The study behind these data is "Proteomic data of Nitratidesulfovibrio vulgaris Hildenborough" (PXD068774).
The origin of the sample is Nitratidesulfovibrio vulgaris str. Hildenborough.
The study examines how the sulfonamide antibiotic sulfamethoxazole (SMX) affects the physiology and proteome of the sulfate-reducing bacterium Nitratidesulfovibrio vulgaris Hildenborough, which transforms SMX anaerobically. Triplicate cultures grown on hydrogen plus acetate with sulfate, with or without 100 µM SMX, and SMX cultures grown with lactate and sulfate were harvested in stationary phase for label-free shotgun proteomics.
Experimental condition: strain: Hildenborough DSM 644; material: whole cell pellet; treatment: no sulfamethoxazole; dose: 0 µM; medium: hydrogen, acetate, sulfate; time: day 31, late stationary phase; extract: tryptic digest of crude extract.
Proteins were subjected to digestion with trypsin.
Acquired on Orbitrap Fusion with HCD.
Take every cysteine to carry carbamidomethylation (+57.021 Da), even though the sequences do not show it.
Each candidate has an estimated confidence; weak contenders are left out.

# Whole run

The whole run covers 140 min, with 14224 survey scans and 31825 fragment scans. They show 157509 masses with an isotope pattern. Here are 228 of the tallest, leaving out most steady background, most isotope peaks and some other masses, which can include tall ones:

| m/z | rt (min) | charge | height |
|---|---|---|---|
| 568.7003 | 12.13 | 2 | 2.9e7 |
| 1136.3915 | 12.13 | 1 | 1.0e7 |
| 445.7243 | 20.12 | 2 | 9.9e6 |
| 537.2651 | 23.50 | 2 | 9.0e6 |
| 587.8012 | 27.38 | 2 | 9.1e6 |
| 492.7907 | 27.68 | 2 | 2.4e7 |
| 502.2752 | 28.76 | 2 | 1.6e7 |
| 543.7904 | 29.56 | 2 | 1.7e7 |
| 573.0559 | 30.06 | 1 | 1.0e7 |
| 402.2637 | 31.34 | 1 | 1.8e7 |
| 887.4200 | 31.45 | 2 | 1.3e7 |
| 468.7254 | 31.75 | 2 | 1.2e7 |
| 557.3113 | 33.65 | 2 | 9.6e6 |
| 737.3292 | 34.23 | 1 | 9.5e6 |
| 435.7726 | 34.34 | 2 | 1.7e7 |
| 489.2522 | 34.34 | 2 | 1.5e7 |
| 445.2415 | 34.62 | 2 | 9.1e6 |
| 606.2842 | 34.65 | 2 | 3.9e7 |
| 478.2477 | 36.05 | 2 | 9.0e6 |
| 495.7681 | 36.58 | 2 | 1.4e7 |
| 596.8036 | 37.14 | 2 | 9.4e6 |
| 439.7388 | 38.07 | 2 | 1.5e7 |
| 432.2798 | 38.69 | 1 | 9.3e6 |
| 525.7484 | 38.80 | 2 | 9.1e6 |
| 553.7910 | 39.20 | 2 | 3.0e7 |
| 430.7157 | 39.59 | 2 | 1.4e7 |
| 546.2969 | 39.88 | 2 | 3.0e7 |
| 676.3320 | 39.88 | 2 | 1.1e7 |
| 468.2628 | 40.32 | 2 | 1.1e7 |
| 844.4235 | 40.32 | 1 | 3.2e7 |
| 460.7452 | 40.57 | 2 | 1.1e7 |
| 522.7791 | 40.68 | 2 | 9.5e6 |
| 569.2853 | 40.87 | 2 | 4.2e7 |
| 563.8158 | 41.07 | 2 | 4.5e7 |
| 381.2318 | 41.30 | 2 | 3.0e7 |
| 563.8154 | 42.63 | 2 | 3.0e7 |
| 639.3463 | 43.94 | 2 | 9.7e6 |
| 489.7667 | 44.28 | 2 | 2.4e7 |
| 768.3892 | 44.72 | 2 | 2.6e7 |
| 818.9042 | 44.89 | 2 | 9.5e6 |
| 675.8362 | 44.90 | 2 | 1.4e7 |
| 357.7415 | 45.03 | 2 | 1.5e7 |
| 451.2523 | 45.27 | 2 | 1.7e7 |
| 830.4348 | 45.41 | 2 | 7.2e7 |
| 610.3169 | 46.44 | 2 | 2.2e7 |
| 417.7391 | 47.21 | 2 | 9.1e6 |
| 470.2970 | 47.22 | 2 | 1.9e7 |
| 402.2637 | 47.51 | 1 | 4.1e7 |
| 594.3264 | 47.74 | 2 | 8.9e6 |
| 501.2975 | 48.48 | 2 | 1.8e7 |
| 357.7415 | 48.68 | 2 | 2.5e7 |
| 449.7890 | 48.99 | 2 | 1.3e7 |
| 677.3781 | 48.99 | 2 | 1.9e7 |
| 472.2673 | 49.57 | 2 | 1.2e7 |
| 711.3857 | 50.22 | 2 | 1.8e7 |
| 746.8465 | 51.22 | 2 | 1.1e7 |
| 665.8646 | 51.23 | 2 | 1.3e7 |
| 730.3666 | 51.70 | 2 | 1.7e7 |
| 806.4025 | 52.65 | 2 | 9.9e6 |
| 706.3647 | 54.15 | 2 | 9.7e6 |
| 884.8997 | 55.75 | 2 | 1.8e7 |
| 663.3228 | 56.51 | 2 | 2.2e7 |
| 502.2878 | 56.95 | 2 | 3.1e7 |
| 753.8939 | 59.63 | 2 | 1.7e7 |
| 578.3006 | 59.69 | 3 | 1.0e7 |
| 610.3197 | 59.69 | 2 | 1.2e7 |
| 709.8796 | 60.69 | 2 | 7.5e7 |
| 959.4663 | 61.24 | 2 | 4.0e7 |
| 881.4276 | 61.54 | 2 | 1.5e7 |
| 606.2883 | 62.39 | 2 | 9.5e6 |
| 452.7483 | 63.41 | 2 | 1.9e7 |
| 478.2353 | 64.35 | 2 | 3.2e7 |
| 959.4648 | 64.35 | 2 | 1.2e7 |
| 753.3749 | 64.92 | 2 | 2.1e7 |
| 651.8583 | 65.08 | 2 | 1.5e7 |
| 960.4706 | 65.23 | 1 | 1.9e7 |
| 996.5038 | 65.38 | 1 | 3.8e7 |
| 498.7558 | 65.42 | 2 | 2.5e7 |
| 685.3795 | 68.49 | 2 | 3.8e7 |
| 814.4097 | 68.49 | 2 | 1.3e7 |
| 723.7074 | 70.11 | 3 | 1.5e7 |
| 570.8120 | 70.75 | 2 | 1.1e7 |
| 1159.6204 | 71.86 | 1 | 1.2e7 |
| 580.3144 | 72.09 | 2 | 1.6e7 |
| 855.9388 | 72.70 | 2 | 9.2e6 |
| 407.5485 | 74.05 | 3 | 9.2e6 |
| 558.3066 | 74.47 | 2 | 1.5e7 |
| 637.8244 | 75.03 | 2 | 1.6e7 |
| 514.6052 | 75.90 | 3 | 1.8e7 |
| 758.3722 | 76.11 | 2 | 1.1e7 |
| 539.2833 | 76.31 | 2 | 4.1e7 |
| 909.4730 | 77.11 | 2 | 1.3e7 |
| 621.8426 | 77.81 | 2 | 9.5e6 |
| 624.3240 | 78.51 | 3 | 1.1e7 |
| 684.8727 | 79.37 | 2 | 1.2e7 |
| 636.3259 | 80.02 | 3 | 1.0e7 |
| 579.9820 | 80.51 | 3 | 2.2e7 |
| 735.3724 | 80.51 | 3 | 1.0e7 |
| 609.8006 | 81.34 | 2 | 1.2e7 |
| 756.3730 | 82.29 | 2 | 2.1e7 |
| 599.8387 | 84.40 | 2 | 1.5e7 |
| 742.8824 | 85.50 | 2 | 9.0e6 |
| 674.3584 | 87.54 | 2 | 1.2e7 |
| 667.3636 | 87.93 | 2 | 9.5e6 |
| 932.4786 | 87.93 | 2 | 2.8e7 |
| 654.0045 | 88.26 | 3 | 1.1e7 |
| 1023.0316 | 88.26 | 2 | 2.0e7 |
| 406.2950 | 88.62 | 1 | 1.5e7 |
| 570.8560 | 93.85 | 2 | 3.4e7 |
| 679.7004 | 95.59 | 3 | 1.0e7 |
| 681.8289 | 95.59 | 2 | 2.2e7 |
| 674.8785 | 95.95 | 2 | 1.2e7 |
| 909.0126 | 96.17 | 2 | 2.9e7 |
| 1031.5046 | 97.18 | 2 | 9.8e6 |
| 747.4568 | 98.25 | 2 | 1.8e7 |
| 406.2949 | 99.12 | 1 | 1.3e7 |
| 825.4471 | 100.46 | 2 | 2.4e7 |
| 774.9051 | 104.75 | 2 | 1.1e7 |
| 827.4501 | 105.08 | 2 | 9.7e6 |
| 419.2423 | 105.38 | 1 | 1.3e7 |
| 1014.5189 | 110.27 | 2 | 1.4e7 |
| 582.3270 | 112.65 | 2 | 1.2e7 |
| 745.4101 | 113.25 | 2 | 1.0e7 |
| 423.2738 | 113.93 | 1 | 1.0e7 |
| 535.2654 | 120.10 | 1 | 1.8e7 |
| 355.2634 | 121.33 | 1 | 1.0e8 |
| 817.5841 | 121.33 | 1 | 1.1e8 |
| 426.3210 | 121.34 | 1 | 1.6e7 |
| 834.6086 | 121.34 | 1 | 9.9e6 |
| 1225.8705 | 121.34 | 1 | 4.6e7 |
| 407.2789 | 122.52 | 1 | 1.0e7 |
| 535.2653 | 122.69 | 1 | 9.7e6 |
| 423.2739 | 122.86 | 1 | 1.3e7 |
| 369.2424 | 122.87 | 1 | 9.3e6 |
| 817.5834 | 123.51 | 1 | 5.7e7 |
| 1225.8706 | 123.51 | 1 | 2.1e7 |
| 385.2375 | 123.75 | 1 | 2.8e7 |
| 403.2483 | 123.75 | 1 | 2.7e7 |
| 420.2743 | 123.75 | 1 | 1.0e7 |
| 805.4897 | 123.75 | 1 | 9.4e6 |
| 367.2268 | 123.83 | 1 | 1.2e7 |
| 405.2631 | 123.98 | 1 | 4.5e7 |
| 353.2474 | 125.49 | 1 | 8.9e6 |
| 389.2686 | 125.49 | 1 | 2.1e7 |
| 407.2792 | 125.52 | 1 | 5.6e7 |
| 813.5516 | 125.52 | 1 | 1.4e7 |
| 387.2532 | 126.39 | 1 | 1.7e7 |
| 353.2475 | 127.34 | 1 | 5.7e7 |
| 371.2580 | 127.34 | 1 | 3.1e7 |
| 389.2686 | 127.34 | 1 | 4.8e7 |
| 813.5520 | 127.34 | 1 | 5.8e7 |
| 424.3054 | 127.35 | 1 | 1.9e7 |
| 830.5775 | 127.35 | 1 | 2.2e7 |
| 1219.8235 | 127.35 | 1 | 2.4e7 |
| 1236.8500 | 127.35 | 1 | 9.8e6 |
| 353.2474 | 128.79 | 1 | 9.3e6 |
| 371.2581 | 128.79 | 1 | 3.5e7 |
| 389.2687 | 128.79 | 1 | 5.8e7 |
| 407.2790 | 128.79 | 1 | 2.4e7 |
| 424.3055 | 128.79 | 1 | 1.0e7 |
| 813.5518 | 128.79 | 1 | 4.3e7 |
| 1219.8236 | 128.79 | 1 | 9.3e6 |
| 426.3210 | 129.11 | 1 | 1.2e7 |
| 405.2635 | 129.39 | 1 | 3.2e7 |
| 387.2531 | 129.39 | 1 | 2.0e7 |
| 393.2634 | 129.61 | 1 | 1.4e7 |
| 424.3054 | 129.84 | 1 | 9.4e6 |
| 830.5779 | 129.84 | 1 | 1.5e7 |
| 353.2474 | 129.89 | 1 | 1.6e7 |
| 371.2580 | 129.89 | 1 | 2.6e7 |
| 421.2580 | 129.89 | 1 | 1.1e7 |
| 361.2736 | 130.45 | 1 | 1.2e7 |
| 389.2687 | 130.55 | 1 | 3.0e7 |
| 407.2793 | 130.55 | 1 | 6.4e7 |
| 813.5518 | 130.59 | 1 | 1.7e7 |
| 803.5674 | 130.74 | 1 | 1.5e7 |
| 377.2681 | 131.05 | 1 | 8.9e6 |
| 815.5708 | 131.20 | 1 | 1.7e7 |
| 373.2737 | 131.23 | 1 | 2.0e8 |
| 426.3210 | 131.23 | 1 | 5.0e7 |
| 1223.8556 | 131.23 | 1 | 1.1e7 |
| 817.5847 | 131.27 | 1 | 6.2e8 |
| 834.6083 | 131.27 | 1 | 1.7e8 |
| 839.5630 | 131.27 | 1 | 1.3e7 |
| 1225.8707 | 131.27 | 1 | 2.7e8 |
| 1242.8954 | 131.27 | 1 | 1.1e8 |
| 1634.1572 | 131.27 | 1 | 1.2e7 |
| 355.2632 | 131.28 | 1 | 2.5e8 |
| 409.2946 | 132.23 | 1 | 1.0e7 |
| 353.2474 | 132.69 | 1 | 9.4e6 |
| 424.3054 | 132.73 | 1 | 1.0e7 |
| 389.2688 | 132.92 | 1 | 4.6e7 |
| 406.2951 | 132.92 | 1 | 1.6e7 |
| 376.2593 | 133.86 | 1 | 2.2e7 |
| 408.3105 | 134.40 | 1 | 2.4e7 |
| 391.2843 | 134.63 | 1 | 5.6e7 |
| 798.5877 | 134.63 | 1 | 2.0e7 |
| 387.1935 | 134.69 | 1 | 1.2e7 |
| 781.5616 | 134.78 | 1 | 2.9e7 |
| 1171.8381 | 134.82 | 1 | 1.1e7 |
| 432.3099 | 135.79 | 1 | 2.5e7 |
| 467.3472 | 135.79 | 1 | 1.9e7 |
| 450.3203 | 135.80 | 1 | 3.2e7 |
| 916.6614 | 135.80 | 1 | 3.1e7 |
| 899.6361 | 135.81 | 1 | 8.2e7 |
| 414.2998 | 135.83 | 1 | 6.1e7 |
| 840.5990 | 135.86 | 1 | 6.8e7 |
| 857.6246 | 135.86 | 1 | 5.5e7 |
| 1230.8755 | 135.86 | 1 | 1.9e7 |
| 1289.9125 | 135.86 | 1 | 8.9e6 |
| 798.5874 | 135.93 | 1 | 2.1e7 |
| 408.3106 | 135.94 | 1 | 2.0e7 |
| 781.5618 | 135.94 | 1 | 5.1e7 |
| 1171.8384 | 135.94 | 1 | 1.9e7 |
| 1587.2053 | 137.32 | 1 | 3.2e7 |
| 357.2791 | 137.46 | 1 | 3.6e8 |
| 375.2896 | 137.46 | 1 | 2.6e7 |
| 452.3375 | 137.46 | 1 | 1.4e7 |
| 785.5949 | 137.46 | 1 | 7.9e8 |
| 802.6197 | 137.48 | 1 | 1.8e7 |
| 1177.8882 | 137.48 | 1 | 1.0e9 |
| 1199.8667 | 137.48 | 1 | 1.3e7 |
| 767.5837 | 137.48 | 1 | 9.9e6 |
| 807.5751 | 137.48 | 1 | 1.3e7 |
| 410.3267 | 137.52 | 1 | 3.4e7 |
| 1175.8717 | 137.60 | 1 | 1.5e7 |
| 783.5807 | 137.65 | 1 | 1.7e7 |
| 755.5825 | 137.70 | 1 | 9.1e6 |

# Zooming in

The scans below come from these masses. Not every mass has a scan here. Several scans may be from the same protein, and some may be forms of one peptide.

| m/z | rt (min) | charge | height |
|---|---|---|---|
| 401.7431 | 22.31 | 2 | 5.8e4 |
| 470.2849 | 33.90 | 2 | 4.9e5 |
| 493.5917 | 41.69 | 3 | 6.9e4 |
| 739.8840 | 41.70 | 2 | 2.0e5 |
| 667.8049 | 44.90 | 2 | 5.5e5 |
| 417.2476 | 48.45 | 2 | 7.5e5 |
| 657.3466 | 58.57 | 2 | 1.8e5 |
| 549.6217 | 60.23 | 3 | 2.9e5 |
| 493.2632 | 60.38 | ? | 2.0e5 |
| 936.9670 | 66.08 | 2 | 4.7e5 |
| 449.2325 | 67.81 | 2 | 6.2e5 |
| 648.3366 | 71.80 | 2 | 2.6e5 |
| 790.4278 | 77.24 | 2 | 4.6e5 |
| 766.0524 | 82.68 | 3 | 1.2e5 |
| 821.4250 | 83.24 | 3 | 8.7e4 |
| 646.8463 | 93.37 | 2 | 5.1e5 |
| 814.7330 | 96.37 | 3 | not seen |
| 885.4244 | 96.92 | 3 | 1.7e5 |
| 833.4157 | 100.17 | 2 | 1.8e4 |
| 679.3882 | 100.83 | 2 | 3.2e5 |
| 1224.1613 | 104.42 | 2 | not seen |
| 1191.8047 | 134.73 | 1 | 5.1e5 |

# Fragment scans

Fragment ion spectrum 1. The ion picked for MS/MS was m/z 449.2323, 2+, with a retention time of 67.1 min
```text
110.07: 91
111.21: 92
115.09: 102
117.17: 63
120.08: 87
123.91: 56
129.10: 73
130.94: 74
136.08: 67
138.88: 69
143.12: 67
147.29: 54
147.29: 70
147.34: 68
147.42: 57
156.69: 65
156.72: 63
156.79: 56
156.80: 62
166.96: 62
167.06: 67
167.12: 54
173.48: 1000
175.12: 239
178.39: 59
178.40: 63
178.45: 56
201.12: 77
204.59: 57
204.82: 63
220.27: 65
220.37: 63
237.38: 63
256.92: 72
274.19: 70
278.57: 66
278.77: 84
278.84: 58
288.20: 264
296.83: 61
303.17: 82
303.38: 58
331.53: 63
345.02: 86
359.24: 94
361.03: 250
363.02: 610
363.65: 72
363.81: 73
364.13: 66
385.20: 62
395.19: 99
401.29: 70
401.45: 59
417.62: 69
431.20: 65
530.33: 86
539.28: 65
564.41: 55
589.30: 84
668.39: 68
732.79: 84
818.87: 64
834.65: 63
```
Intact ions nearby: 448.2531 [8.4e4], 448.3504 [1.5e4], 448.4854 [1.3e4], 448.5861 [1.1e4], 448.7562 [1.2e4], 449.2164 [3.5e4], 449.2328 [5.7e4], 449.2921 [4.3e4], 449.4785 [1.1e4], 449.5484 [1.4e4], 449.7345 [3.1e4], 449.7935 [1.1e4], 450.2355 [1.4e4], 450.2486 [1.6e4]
Peaks accounted for: none made
Best match: unassigned

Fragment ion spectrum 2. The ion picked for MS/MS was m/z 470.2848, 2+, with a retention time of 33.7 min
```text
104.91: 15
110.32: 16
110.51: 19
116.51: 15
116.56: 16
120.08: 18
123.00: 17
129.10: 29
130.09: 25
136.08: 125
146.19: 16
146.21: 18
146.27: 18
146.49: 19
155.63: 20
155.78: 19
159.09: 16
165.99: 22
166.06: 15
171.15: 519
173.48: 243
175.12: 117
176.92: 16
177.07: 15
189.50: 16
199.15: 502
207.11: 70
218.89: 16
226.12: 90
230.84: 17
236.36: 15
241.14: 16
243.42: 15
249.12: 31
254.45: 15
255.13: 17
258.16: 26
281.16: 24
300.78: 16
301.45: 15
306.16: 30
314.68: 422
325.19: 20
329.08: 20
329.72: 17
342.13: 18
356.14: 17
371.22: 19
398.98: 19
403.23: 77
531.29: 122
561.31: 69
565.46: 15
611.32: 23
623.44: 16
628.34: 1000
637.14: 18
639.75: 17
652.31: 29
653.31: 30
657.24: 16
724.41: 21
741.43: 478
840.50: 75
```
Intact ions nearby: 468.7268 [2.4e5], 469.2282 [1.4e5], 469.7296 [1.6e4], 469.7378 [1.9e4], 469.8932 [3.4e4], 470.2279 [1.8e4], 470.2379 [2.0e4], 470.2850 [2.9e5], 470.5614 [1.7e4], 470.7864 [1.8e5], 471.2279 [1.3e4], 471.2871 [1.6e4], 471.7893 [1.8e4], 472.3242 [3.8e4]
Peaks accounted for: 628.34 y5 | 171.15 a2 | 199.15 b2 | 741.43 y6 | 314.68 y5(2+) | 531.29 y4 | 175.12 y1 | 226.12 internal PQ | 403.23 y3 | 840.50 y7 | 306.16 y5-NH3(2+) | 611.32 y5-NH3 | 724.41 y6-NH3 | 325.19 internal PQV | 371.22 y6(2+)
Best match: VVLPQVER - 0.99
From: histidine kinase (DVU_0755, Q72E24)

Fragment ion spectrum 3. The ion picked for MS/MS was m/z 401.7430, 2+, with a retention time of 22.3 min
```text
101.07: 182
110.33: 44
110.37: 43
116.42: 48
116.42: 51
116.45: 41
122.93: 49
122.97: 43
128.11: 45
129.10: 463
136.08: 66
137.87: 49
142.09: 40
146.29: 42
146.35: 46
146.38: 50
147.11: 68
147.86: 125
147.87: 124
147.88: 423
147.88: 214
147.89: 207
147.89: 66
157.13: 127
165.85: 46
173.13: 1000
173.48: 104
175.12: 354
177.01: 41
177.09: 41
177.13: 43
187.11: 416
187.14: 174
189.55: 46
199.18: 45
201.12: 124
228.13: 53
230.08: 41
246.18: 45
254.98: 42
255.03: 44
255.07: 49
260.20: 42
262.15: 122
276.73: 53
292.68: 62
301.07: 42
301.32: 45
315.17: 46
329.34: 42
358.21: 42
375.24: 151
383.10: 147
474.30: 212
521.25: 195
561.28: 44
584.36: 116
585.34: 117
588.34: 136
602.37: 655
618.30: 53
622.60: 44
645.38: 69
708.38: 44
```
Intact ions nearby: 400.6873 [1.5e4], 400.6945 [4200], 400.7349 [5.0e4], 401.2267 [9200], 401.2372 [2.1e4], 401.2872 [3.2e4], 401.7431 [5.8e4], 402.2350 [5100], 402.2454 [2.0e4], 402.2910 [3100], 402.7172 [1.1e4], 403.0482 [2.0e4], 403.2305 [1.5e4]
Peaks accounted for: 173.13 a2 | 602.37 y5 | 175.12 y1 | 474.30 y4 | 101.07 Q immonium | 375.24 y3 | 201.12 b2 | 262.15 y2 | 585.34 y5-NH3 | 584.36 y5-H2O | 292.68 y5-H2O(2+) | 358.21 y3-NH3
Best match: TVQVLSR - 0.95
From: ATP-dependent Clp protease, ATP-binding subunit ClpA (clpA, Q72BN3)

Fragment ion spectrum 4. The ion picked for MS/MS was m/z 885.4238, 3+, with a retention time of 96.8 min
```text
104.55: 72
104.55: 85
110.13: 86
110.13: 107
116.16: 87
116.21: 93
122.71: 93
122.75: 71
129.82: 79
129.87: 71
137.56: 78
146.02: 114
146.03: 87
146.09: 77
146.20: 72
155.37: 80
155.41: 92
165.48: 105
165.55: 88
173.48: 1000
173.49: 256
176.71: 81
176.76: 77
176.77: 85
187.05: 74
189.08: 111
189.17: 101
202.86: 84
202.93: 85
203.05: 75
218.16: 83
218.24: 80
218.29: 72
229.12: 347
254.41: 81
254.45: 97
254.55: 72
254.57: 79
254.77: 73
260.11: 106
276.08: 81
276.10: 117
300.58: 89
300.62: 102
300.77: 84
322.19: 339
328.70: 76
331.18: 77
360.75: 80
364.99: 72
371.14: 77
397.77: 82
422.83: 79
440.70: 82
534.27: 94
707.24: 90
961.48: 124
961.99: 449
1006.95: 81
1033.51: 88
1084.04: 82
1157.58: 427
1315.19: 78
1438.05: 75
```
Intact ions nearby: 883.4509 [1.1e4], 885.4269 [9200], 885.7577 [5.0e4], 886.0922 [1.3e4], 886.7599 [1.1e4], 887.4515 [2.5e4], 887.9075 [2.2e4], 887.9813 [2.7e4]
Peaks accounted for: 1157.58 y9 | 229.12 b2 | 322.19 y2 | 961.48 y17(2+) | 534.27 y4 | 1033.51 y19(2+) | 1084.04 y20(2+)
Best match: VEVCTSGPPVDAADVPHLFEPDFR - 0.90
From: histidine kinase (DVU_0755, Q72E24)

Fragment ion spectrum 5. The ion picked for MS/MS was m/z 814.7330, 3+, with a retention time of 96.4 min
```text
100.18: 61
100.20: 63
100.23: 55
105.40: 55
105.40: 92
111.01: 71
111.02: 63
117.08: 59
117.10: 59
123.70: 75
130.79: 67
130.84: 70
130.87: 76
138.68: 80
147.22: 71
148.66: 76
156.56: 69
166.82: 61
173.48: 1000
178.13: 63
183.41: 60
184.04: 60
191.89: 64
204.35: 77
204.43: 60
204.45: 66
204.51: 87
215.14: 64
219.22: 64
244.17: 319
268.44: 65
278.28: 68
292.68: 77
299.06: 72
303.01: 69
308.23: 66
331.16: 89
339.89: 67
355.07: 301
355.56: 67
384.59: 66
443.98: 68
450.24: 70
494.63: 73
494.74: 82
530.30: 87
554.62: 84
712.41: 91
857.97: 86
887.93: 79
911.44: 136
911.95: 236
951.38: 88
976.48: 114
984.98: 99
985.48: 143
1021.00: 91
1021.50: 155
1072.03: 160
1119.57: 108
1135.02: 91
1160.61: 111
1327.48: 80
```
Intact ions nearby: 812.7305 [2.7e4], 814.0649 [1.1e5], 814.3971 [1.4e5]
Peaks accounted for: none made
Best match: no confident match

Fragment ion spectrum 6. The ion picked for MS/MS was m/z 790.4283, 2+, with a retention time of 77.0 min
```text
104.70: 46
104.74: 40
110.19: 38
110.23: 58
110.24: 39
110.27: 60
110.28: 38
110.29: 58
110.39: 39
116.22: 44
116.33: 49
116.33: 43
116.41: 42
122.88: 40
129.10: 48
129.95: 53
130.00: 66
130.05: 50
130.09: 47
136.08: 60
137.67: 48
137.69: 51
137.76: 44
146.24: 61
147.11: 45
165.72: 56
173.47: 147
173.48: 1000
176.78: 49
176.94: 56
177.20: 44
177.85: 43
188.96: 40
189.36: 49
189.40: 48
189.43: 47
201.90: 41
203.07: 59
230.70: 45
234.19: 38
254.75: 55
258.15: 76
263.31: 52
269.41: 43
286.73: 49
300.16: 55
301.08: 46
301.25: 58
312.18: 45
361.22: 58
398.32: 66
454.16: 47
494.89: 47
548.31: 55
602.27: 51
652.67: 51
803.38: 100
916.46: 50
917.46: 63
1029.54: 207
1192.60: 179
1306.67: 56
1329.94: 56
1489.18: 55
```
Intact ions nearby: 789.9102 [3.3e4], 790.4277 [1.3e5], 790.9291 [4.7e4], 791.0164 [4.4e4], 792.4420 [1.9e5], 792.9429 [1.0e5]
Peaks accounted for: 1029.54 b9 | 1192.60 b10 | 803.38 b7 | 258.15 y2-NH3 | 136.08 Y immonium | 916.46 b8 | 129.10 y1-H2O | 130.09 y1-NH3 | 147.11 y1
Best match: (pyro)-QPLTDHQILYLQK - 0.90
From: histidine kinase (DVU_0755, Q72E24)

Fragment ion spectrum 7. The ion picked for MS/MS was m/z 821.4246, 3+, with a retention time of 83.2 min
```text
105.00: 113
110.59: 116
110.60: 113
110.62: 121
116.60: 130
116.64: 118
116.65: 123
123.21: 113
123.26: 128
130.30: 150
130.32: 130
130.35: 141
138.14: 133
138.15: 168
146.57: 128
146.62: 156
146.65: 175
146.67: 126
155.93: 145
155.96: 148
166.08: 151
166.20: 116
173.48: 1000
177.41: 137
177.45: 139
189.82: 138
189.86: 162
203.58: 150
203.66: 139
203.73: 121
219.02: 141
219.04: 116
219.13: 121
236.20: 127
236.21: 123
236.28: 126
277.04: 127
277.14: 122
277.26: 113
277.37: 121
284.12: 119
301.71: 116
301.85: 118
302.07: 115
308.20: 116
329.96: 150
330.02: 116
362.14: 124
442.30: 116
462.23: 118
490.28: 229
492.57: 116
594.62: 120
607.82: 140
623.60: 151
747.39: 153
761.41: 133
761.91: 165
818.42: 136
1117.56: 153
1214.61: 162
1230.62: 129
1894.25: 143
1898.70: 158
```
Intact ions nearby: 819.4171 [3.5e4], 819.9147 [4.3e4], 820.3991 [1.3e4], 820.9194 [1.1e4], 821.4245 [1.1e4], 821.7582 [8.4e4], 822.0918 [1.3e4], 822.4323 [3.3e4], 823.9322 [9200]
Peaks accounted for: 490.28 y4 | 761.91 y14(2+) isotope | 1214.61 y11 | 747.39 y6 | 607.82 y11(2+) | 818.42 y7 | 761.41 y14(2+)
Best match: SPDLGPTTATPPLPGELAEQPAFR - 0.90
From: histidine kinase (DVU_0755, Q72E24)

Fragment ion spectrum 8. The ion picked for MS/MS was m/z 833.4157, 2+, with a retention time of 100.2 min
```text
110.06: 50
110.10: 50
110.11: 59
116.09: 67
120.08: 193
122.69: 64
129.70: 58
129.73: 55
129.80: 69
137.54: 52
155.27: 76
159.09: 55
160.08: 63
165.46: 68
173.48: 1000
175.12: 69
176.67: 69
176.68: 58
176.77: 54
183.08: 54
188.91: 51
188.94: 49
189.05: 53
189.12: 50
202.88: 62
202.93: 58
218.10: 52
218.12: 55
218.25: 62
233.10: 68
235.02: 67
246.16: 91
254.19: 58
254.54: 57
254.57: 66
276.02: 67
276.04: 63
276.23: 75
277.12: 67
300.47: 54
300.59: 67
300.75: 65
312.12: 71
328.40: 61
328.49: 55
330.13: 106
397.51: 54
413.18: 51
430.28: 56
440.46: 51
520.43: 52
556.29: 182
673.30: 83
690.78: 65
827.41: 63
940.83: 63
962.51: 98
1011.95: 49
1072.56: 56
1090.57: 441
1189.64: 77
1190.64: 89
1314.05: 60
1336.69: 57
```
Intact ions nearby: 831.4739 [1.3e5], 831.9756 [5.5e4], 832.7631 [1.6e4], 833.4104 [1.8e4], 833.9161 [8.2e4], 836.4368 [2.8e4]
Peaks accounted for: 1090.57 y9 | 120.08 F immonium | 330.13 b3 | 962.51 y8 | 246.16 y2 | 1190.64 y10 isotope | 1189.64 y10 | 312.12 b3-H2O | 175.12 y1 | 430.28 y4 | 1072.56 y9-H2O | 183.08 b2-H2O
Best match: EAEFVQQFEQALAR - 0.99
From: Nucleotide-binding protein DVU_1631 (DVU_1631, Q72BK4)

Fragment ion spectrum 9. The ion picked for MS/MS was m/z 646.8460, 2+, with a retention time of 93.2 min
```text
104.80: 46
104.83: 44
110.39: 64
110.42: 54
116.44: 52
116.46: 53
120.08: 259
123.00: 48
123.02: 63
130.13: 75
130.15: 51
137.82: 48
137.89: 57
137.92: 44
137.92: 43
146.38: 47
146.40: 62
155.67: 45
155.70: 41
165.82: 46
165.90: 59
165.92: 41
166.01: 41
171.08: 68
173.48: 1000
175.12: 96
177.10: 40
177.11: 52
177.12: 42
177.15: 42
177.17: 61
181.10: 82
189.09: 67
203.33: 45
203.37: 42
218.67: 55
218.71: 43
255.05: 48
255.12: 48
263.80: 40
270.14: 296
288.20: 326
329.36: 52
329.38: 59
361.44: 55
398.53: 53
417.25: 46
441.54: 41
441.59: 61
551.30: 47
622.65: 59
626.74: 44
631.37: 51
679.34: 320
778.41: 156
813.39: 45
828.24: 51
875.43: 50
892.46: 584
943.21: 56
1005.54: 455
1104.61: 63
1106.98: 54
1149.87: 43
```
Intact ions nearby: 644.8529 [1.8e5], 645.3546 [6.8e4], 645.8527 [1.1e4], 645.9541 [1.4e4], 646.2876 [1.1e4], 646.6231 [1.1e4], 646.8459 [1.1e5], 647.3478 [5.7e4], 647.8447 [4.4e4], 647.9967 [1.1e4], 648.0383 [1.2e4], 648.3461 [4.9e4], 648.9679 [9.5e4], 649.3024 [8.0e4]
Peaks accounted for: 892.46 y7 | 1005.54 y8 | 288.20 y2 | 679.34 y5 | 270.14 b3-H2O | 120.08 F immonium | 778.41 y6 | 175.12 y1 | 171.08 b2-H2O | 189.09 b2 | 1104.61 y9 | 875.43 y7-NH3
Best match: STVLNVFEDLR - 0.99
From: Nucleotide-binding protein DVU_1631 (DVU_1631, Q72BK4)

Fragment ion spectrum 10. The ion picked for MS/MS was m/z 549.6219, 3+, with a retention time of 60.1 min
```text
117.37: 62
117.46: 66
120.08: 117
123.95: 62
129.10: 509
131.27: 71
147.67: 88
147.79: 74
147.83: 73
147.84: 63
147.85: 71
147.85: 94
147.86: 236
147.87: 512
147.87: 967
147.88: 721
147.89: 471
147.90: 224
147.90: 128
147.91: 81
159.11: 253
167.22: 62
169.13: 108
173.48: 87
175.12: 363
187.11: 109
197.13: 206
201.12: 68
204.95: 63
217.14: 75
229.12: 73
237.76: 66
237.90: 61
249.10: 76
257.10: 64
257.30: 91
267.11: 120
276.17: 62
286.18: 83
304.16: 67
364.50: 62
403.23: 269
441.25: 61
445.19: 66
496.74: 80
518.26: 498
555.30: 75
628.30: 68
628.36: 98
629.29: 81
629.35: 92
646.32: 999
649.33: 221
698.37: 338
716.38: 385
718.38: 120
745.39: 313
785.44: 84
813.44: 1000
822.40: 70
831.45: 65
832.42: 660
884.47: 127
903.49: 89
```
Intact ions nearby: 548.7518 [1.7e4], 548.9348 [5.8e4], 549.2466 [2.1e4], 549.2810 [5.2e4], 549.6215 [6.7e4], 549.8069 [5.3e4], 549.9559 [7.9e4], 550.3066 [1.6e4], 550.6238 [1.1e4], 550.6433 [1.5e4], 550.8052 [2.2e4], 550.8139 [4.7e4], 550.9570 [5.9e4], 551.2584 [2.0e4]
Peaks accounted for: 646.32 y5 | 832.42 y7 | 518.26 y4 | 716.38 b8 | 175.12 y1 | 698.37 b8-H2O | 745.39 y6 | 403.23 y3 | 884.47 b10-H2O | 120.08 F immonium | 629.35 b7 | 286.18 internal VSV | 629.29 y5-NH3 | 628.30 y5-H2O | 304.16 y2
Best match: AGFKPGASVSVQDVER - 0.99
From: ATP-dependent Clp protease, ATP-binding subunit ClpA (clpA, Q72BN3)

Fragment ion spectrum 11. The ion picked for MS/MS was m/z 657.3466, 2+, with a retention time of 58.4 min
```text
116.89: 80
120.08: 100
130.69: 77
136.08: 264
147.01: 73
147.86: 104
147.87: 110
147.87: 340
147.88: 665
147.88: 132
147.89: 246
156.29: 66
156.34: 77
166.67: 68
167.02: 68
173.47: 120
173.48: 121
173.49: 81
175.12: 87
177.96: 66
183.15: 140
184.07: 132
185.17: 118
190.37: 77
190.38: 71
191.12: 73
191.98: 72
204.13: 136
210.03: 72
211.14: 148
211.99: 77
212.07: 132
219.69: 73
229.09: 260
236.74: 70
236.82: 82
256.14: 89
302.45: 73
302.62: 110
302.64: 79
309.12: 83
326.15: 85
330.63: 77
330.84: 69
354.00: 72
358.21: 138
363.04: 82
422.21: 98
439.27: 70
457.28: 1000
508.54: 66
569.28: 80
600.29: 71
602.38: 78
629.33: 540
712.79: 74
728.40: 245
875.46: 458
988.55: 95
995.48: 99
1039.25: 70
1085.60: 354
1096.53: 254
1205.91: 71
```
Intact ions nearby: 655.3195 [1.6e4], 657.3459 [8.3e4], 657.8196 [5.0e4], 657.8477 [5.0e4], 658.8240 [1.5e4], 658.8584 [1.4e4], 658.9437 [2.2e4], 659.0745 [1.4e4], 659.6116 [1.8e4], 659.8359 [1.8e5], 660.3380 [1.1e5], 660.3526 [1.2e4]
Peaks accounted for: 457.28 y5 | 629.33 y7 | 875.46 y9 | 1085.60 y11 | 229.09 b2 | 728.40 y8 | 358.21 internal PLF | 204.13 y2 | 212.07 b2-NH3 | 120.08 F immonium | 422.21 b4-NH3 | 988.55 y10 | 326.15 b3 | 309.12 b3-NH3 | 569.28 b5-NH3
Best match: NNPLFVGDPGVGK - 0.99
From: ATP-dependent Clp protease, ATP-binding subunit ClpA (clpA, Q72BN3)

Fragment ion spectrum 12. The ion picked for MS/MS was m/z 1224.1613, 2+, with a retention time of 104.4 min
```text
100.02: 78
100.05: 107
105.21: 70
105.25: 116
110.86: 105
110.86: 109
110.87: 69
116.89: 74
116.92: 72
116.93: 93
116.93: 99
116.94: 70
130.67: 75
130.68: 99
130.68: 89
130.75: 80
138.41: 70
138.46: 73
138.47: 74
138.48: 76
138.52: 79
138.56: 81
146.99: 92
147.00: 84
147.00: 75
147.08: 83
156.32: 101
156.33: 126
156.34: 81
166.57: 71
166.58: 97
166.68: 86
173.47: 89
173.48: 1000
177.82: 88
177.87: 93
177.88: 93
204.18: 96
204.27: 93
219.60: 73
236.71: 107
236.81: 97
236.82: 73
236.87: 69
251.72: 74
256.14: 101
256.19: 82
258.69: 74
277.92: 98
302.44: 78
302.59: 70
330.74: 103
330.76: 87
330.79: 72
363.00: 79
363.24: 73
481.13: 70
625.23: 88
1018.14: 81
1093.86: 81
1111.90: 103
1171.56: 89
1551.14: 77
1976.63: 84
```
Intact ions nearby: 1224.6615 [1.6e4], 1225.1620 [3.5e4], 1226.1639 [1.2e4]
Peaks accounted for: none made
Best match: unknown

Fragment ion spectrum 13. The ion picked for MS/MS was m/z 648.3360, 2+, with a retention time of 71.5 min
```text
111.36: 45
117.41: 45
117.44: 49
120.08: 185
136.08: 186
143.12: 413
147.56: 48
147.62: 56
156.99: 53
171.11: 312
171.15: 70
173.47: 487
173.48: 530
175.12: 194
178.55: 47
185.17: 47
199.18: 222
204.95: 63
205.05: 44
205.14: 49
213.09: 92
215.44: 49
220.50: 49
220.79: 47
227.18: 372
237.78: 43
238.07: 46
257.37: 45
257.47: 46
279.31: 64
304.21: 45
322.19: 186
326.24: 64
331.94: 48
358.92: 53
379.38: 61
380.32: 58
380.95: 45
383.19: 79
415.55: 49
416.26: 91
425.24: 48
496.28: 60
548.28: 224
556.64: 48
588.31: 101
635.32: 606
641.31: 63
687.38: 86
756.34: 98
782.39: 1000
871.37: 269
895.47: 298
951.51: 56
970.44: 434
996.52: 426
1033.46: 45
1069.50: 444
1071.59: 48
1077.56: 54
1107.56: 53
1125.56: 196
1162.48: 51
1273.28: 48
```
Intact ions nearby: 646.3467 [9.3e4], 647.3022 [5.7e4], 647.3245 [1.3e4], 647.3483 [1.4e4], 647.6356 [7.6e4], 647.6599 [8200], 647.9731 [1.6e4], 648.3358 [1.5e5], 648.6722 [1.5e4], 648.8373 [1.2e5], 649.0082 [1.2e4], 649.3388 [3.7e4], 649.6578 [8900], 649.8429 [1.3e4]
Peaks accounted for: 782.39 y6 | 635.32 y5 | 996.52 y8 | 143.12 a2 | 171.11 b2 | 895.47 y7 | 548.28 y4 | 1125.56 y9 | 175.12 y1 | 322.19 y2 | 120.08 F immonium | 383.19 b4-H2O | 496.28 b5-H2O
Best match: AVETLFSPEFR - 0.99
From: ATP-dependent Clp protease, ATP-binding subunit ClpA (clpA, Q72BN3)

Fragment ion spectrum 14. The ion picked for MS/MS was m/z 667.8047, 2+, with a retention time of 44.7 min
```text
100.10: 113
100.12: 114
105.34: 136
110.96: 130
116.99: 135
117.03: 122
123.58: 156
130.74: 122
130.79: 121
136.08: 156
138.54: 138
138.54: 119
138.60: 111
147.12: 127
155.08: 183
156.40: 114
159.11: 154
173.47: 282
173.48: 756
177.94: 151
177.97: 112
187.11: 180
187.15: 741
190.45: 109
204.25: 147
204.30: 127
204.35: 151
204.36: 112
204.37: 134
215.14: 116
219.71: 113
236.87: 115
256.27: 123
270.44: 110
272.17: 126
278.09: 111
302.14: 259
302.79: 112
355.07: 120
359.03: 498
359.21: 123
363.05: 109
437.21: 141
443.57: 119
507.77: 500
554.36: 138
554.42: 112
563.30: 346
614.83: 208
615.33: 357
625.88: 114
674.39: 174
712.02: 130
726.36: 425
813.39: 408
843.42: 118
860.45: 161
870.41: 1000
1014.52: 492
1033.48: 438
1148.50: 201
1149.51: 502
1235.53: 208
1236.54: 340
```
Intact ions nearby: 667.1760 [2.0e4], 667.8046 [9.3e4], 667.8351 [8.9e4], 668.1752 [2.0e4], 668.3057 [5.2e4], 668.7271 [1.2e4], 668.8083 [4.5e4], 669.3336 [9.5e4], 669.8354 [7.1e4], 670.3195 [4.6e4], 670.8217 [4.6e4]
Peaks accounted for: 870.41 y8 | 1033.48 y9 | 726.36 y6 | 813.39 y7 | 563.30 y5 | 302.14 b3 | 1235.53 y11 | 1148.50 y10 | 187.11 b2 | 136.08 Y immonium | 159.11 a2 | 272.17 y2 | 359.21 y3
Best match: VSDYGSYGFSPR - 0.99
From: histidine kinase (DVU_0755, Q72E24)

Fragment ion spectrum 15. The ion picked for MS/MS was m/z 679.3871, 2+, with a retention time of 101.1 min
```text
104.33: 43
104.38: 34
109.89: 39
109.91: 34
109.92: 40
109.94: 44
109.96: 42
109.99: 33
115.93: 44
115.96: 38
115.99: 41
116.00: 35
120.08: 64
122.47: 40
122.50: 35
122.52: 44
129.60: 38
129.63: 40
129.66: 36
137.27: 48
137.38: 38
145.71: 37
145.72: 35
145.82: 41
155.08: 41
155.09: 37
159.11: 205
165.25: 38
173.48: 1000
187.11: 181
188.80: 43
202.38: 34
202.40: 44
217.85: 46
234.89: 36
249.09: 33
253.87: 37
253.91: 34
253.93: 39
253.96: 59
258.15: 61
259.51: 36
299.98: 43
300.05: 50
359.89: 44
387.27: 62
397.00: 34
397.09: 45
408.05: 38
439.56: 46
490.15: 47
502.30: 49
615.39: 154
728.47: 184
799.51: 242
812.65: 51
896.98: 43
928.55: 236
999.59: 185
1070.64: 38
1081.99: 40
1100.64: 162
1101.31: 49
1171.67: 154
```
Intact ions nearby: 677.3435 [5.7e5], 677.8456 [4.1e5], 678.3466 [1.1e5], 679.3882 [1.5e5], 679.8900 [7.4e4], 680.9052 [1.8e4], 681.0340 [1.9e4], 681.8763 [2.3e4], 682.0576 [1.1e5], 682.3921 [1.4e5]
Peaks accounted for: 799.51 y7 | 928.55 y8 | 159.11 a2 | 999.59 y9 | 728.47 y6 | 187.11 b2 | 1100.64 y10 | 615.39 y5 | 1171.67 y11 | 387.27 y3 | 258.15 b3 | 502.30 y4
Best match: SVATAEALLDVLR - 0.99
From: Nucleotide-binding protein DVU_1631 (DVU_1631, Q72BK4)

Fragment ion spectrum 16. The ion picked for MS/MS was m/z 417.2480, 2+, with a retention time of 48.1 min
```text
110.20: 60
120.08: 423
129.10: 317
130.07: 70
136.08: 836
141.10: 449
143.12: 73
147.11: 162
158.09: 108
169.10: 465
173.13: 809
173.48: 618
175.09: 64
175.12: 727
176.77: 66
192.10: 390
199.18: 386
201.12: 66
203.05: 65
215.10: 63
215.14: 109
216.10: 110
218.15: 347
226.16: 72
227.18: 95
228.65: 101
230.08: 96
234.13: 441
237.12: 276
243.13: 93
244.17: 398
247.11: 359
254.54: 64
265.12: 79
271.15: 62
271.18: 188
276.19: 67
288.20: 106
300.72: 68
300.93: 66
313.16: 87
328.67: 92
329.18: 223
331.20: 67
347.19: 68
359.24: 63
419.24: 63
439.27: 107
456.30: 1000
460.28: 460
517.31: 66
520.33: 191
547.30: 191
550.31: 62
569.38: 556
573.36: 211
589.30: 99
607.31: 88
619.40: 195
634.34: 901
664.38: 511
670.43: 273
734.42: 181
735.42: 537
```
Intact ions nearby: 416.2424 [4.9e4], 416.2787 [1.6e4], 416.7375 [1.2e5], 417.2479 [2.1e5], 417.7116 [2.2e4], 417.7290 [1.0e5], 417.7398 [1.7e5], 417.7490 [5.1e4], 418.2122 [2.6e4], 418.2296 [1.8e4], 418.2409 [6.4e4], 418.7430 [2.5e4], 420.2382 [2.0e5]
Peaks accounted for: 456.30 y4 | 136.08 Y immonium | 175.12 y1 | 569.38 y5 | 247.11 b2-H2O | 237.12 a2 | 670.43 y6 | 271.18 y2-NH3 | 158.09 y1-NH3 | 439.27 y4-NH3 | 288.20 y2 | 228.65 y4(2+) | 265.12 b2 | 359.24 y3
Best match: YTLPALR - 0.95
From: ATP-dependent Clp protease, ATP-binding subunit ClpA (clpA, Q72BN3)

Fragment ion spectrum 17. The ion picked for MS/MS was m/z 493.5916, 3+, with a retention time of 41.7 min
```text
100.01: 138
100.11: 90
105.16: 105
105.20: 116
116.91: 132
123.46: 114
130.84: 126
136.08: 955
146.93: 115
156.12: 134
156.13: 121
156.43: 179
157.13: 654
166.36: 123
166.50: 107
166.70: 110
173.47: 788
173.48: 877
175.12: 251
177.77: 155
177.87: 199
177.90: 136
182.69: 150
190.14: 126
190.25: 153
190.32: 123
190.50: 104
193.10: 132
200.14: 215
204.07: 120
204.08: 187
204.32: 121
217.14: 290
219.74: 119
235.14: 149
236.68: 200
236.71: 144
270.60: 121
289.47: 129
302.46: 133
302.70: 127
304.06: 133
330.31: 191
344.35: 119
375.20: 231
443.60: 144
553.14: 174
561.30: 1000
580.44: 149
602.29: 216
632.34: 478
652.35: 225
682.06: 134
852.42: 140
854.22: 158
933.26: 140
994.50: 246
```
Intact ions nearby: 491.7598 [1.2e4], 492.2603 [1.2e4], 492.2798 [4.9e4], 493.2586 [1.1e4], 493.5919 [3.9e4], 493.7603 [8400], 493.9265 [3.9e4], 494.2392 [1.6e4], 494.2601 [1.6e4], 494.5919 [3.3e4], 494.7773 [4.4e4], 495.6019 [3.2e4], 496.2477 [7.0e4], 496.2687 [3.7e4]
Peaks accounted for: 561.30 y5 | 136.08 Y immonium | 157.13 a2 | 632.34 y6 | 175.12 y1 | 994.50 y10 | 375.20 y3 | 852.42 y8
Best match: AITAQAAGYASVAER - 0.90
From: histidine kinase (DVU_0755, Q72E24)

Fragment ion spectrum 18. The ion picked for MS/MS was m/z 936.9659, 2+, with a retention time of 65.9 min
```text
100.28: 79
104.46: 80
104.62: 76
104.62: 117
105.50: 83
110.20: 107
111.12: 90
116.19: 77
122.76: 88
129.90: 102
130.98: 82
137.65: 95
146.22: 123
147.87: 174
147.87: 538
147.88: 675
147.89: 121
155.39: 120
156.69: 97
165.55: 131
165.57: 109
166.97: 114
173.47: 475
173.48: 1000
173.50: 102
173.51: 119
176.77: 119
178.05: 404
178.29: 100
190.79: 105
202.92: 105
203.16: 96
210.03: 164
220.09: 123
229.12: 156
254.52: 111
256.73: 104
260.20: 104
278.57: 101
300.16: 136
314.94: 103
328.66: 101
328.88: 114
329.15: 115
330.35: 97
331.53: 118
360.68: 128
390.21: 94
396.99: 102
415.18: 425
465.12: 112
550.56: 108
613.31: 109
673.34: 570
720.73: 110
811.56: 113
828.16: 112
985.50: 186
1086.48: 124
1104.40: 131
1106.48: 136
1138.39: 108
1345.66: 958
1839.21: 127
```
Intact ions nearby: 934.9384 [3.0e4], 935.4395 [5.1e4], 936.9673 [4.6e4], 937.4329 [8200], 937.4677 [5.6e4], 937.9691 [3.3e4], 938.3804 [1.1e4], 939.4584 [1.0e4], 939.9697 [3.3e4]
Peaks accounted for: none made
Best match: no confident match

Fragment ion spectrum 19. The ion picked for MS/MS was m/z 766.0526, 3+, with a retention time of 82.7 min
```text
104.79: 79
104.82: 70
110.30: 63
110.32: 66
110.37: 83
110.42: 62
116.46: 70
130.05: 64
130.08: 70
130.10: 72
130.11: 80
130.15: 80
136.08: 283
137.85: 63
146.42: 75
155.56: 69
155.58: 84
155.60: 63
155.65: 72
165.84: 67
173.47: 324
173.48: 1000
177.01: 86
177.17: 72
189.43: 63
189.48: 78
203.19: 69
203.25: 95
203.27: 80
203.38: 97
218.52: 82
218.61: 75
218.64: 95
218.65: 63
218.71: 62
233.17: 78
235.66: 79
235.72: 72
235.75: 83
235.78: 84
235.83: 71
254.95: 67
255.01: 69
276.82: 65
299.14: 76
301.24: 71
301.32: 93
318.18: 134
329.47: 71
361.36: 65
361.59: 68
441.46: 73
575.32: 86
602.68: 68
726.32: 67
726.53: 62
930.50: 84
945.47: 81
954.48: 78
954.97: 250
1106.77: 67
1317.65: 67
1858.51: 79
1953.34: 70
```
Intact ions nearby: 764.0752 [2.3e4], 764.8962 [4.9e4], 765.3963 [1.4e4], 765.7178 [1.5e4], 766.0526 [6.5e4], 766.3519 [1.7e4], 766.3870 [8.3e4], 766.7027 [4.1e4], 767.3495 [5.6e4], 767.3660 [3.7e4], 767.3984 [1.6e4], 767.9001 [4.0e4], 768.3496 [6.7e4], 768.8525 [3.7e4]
Peaks accounted for: 136.08 Y immonium | 318.18 b3 | 575.32 y5 | 930.50 y9 | 945.47 y18-NH3(2+) | 233.17 a2
Best match: FIGAPPGYVGYDQGGQLTEAVR selected as M+1 - 0.60; or another sequence or form - 0.40
From: ATP-dependent Clp protease, ATP-binding subunit ClpA (clpA, Q72BN3), if the peptide is right

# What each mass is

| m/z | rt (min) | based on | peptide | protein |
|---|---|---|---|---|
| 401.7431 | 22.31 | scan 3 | TVQVLSR | clpA |
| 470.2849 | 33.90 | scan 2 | VVLPQVER | histidine kinase (Q72E24) |
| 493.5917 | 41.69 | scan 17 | AITAQAAGYASVAER | histidine kinase (Q72E24) |
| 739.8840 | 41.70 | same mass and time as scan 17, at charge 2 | AITAQAAGYASVAER | histidine kinase (Q72E24) |
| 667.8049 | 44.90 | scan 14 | VSDYGSYGFSPR | histidine kinase (Q72E24) |
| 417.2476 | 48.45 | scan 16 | YTLPALR | clpA |
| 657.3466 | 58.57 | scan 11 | NNPLFVGDPGVGK | clpA |
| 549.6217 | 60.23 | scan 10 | AGFKPGASVSVQDVER | clpA |
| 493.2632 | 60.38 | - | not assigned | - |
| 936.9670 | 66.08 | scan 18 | not assigned | - |
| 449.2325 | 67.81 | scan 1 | not assigned | - |
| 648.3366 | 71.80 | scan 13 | AVETLFSPEFR | clpA |
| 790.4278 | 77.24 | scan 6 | (pyro)-QPLTDHQILYLQK | histidine kinase (Q72E24) |
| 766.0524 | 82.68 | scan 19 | FIGAPPGYVGYDQGGQLTEAVR selected as M+1 (uncertain) | clpA, if the peptide is right |
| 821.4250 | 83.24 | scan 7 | SPDLGPTTATPPLPGELAEQPAFR | histidine kinase (Q72E24) |
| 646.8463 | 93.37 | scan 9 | STVLNVFEDLR | DVU_1631 |
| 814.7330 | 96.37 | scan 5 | not assigned | - |
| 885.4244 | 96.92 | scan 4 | VEVCTSGPPVDAADVPHLFEPDFR | histidine kinase (Q72E24) |
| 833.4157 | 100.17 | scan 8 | EAEFVQQFEQALAR | DVU_1631 |
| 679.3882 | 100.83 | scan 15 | SVATAEALLDVLR | DVU_1631 |
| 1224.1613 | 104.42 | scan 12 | not assigned | - |
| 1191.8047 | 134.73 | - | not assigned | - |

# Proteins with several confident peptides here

- Scans 2, 4, 6, 7, 14 and 17: 6 peptides of histidine kinase (DVU_0755, Q72E24). These scans cover residues 10-24, 29-40, 92-115, 151-163, 297-304 and 382-405 of its 455 residues.
- Scans 3, 10, 11, 13 and 16: 5 peptides of ATP-dependent Clp protease, ATP-binding subunit ClpA (clpA, Q72BN3). These scans cover residues 195-201, 205-217, 370-376, 410-425 and 631-641 of its 776 residues. Scan 19 may belong here too.
- Scans 8, 9 and 15: 3 peptides of Nucleotide-binding protein DVU_1631 (DVU_1631, Q72BK4). These scans cover residues 30-40, 78-91 and 275-287 of its 303 residues.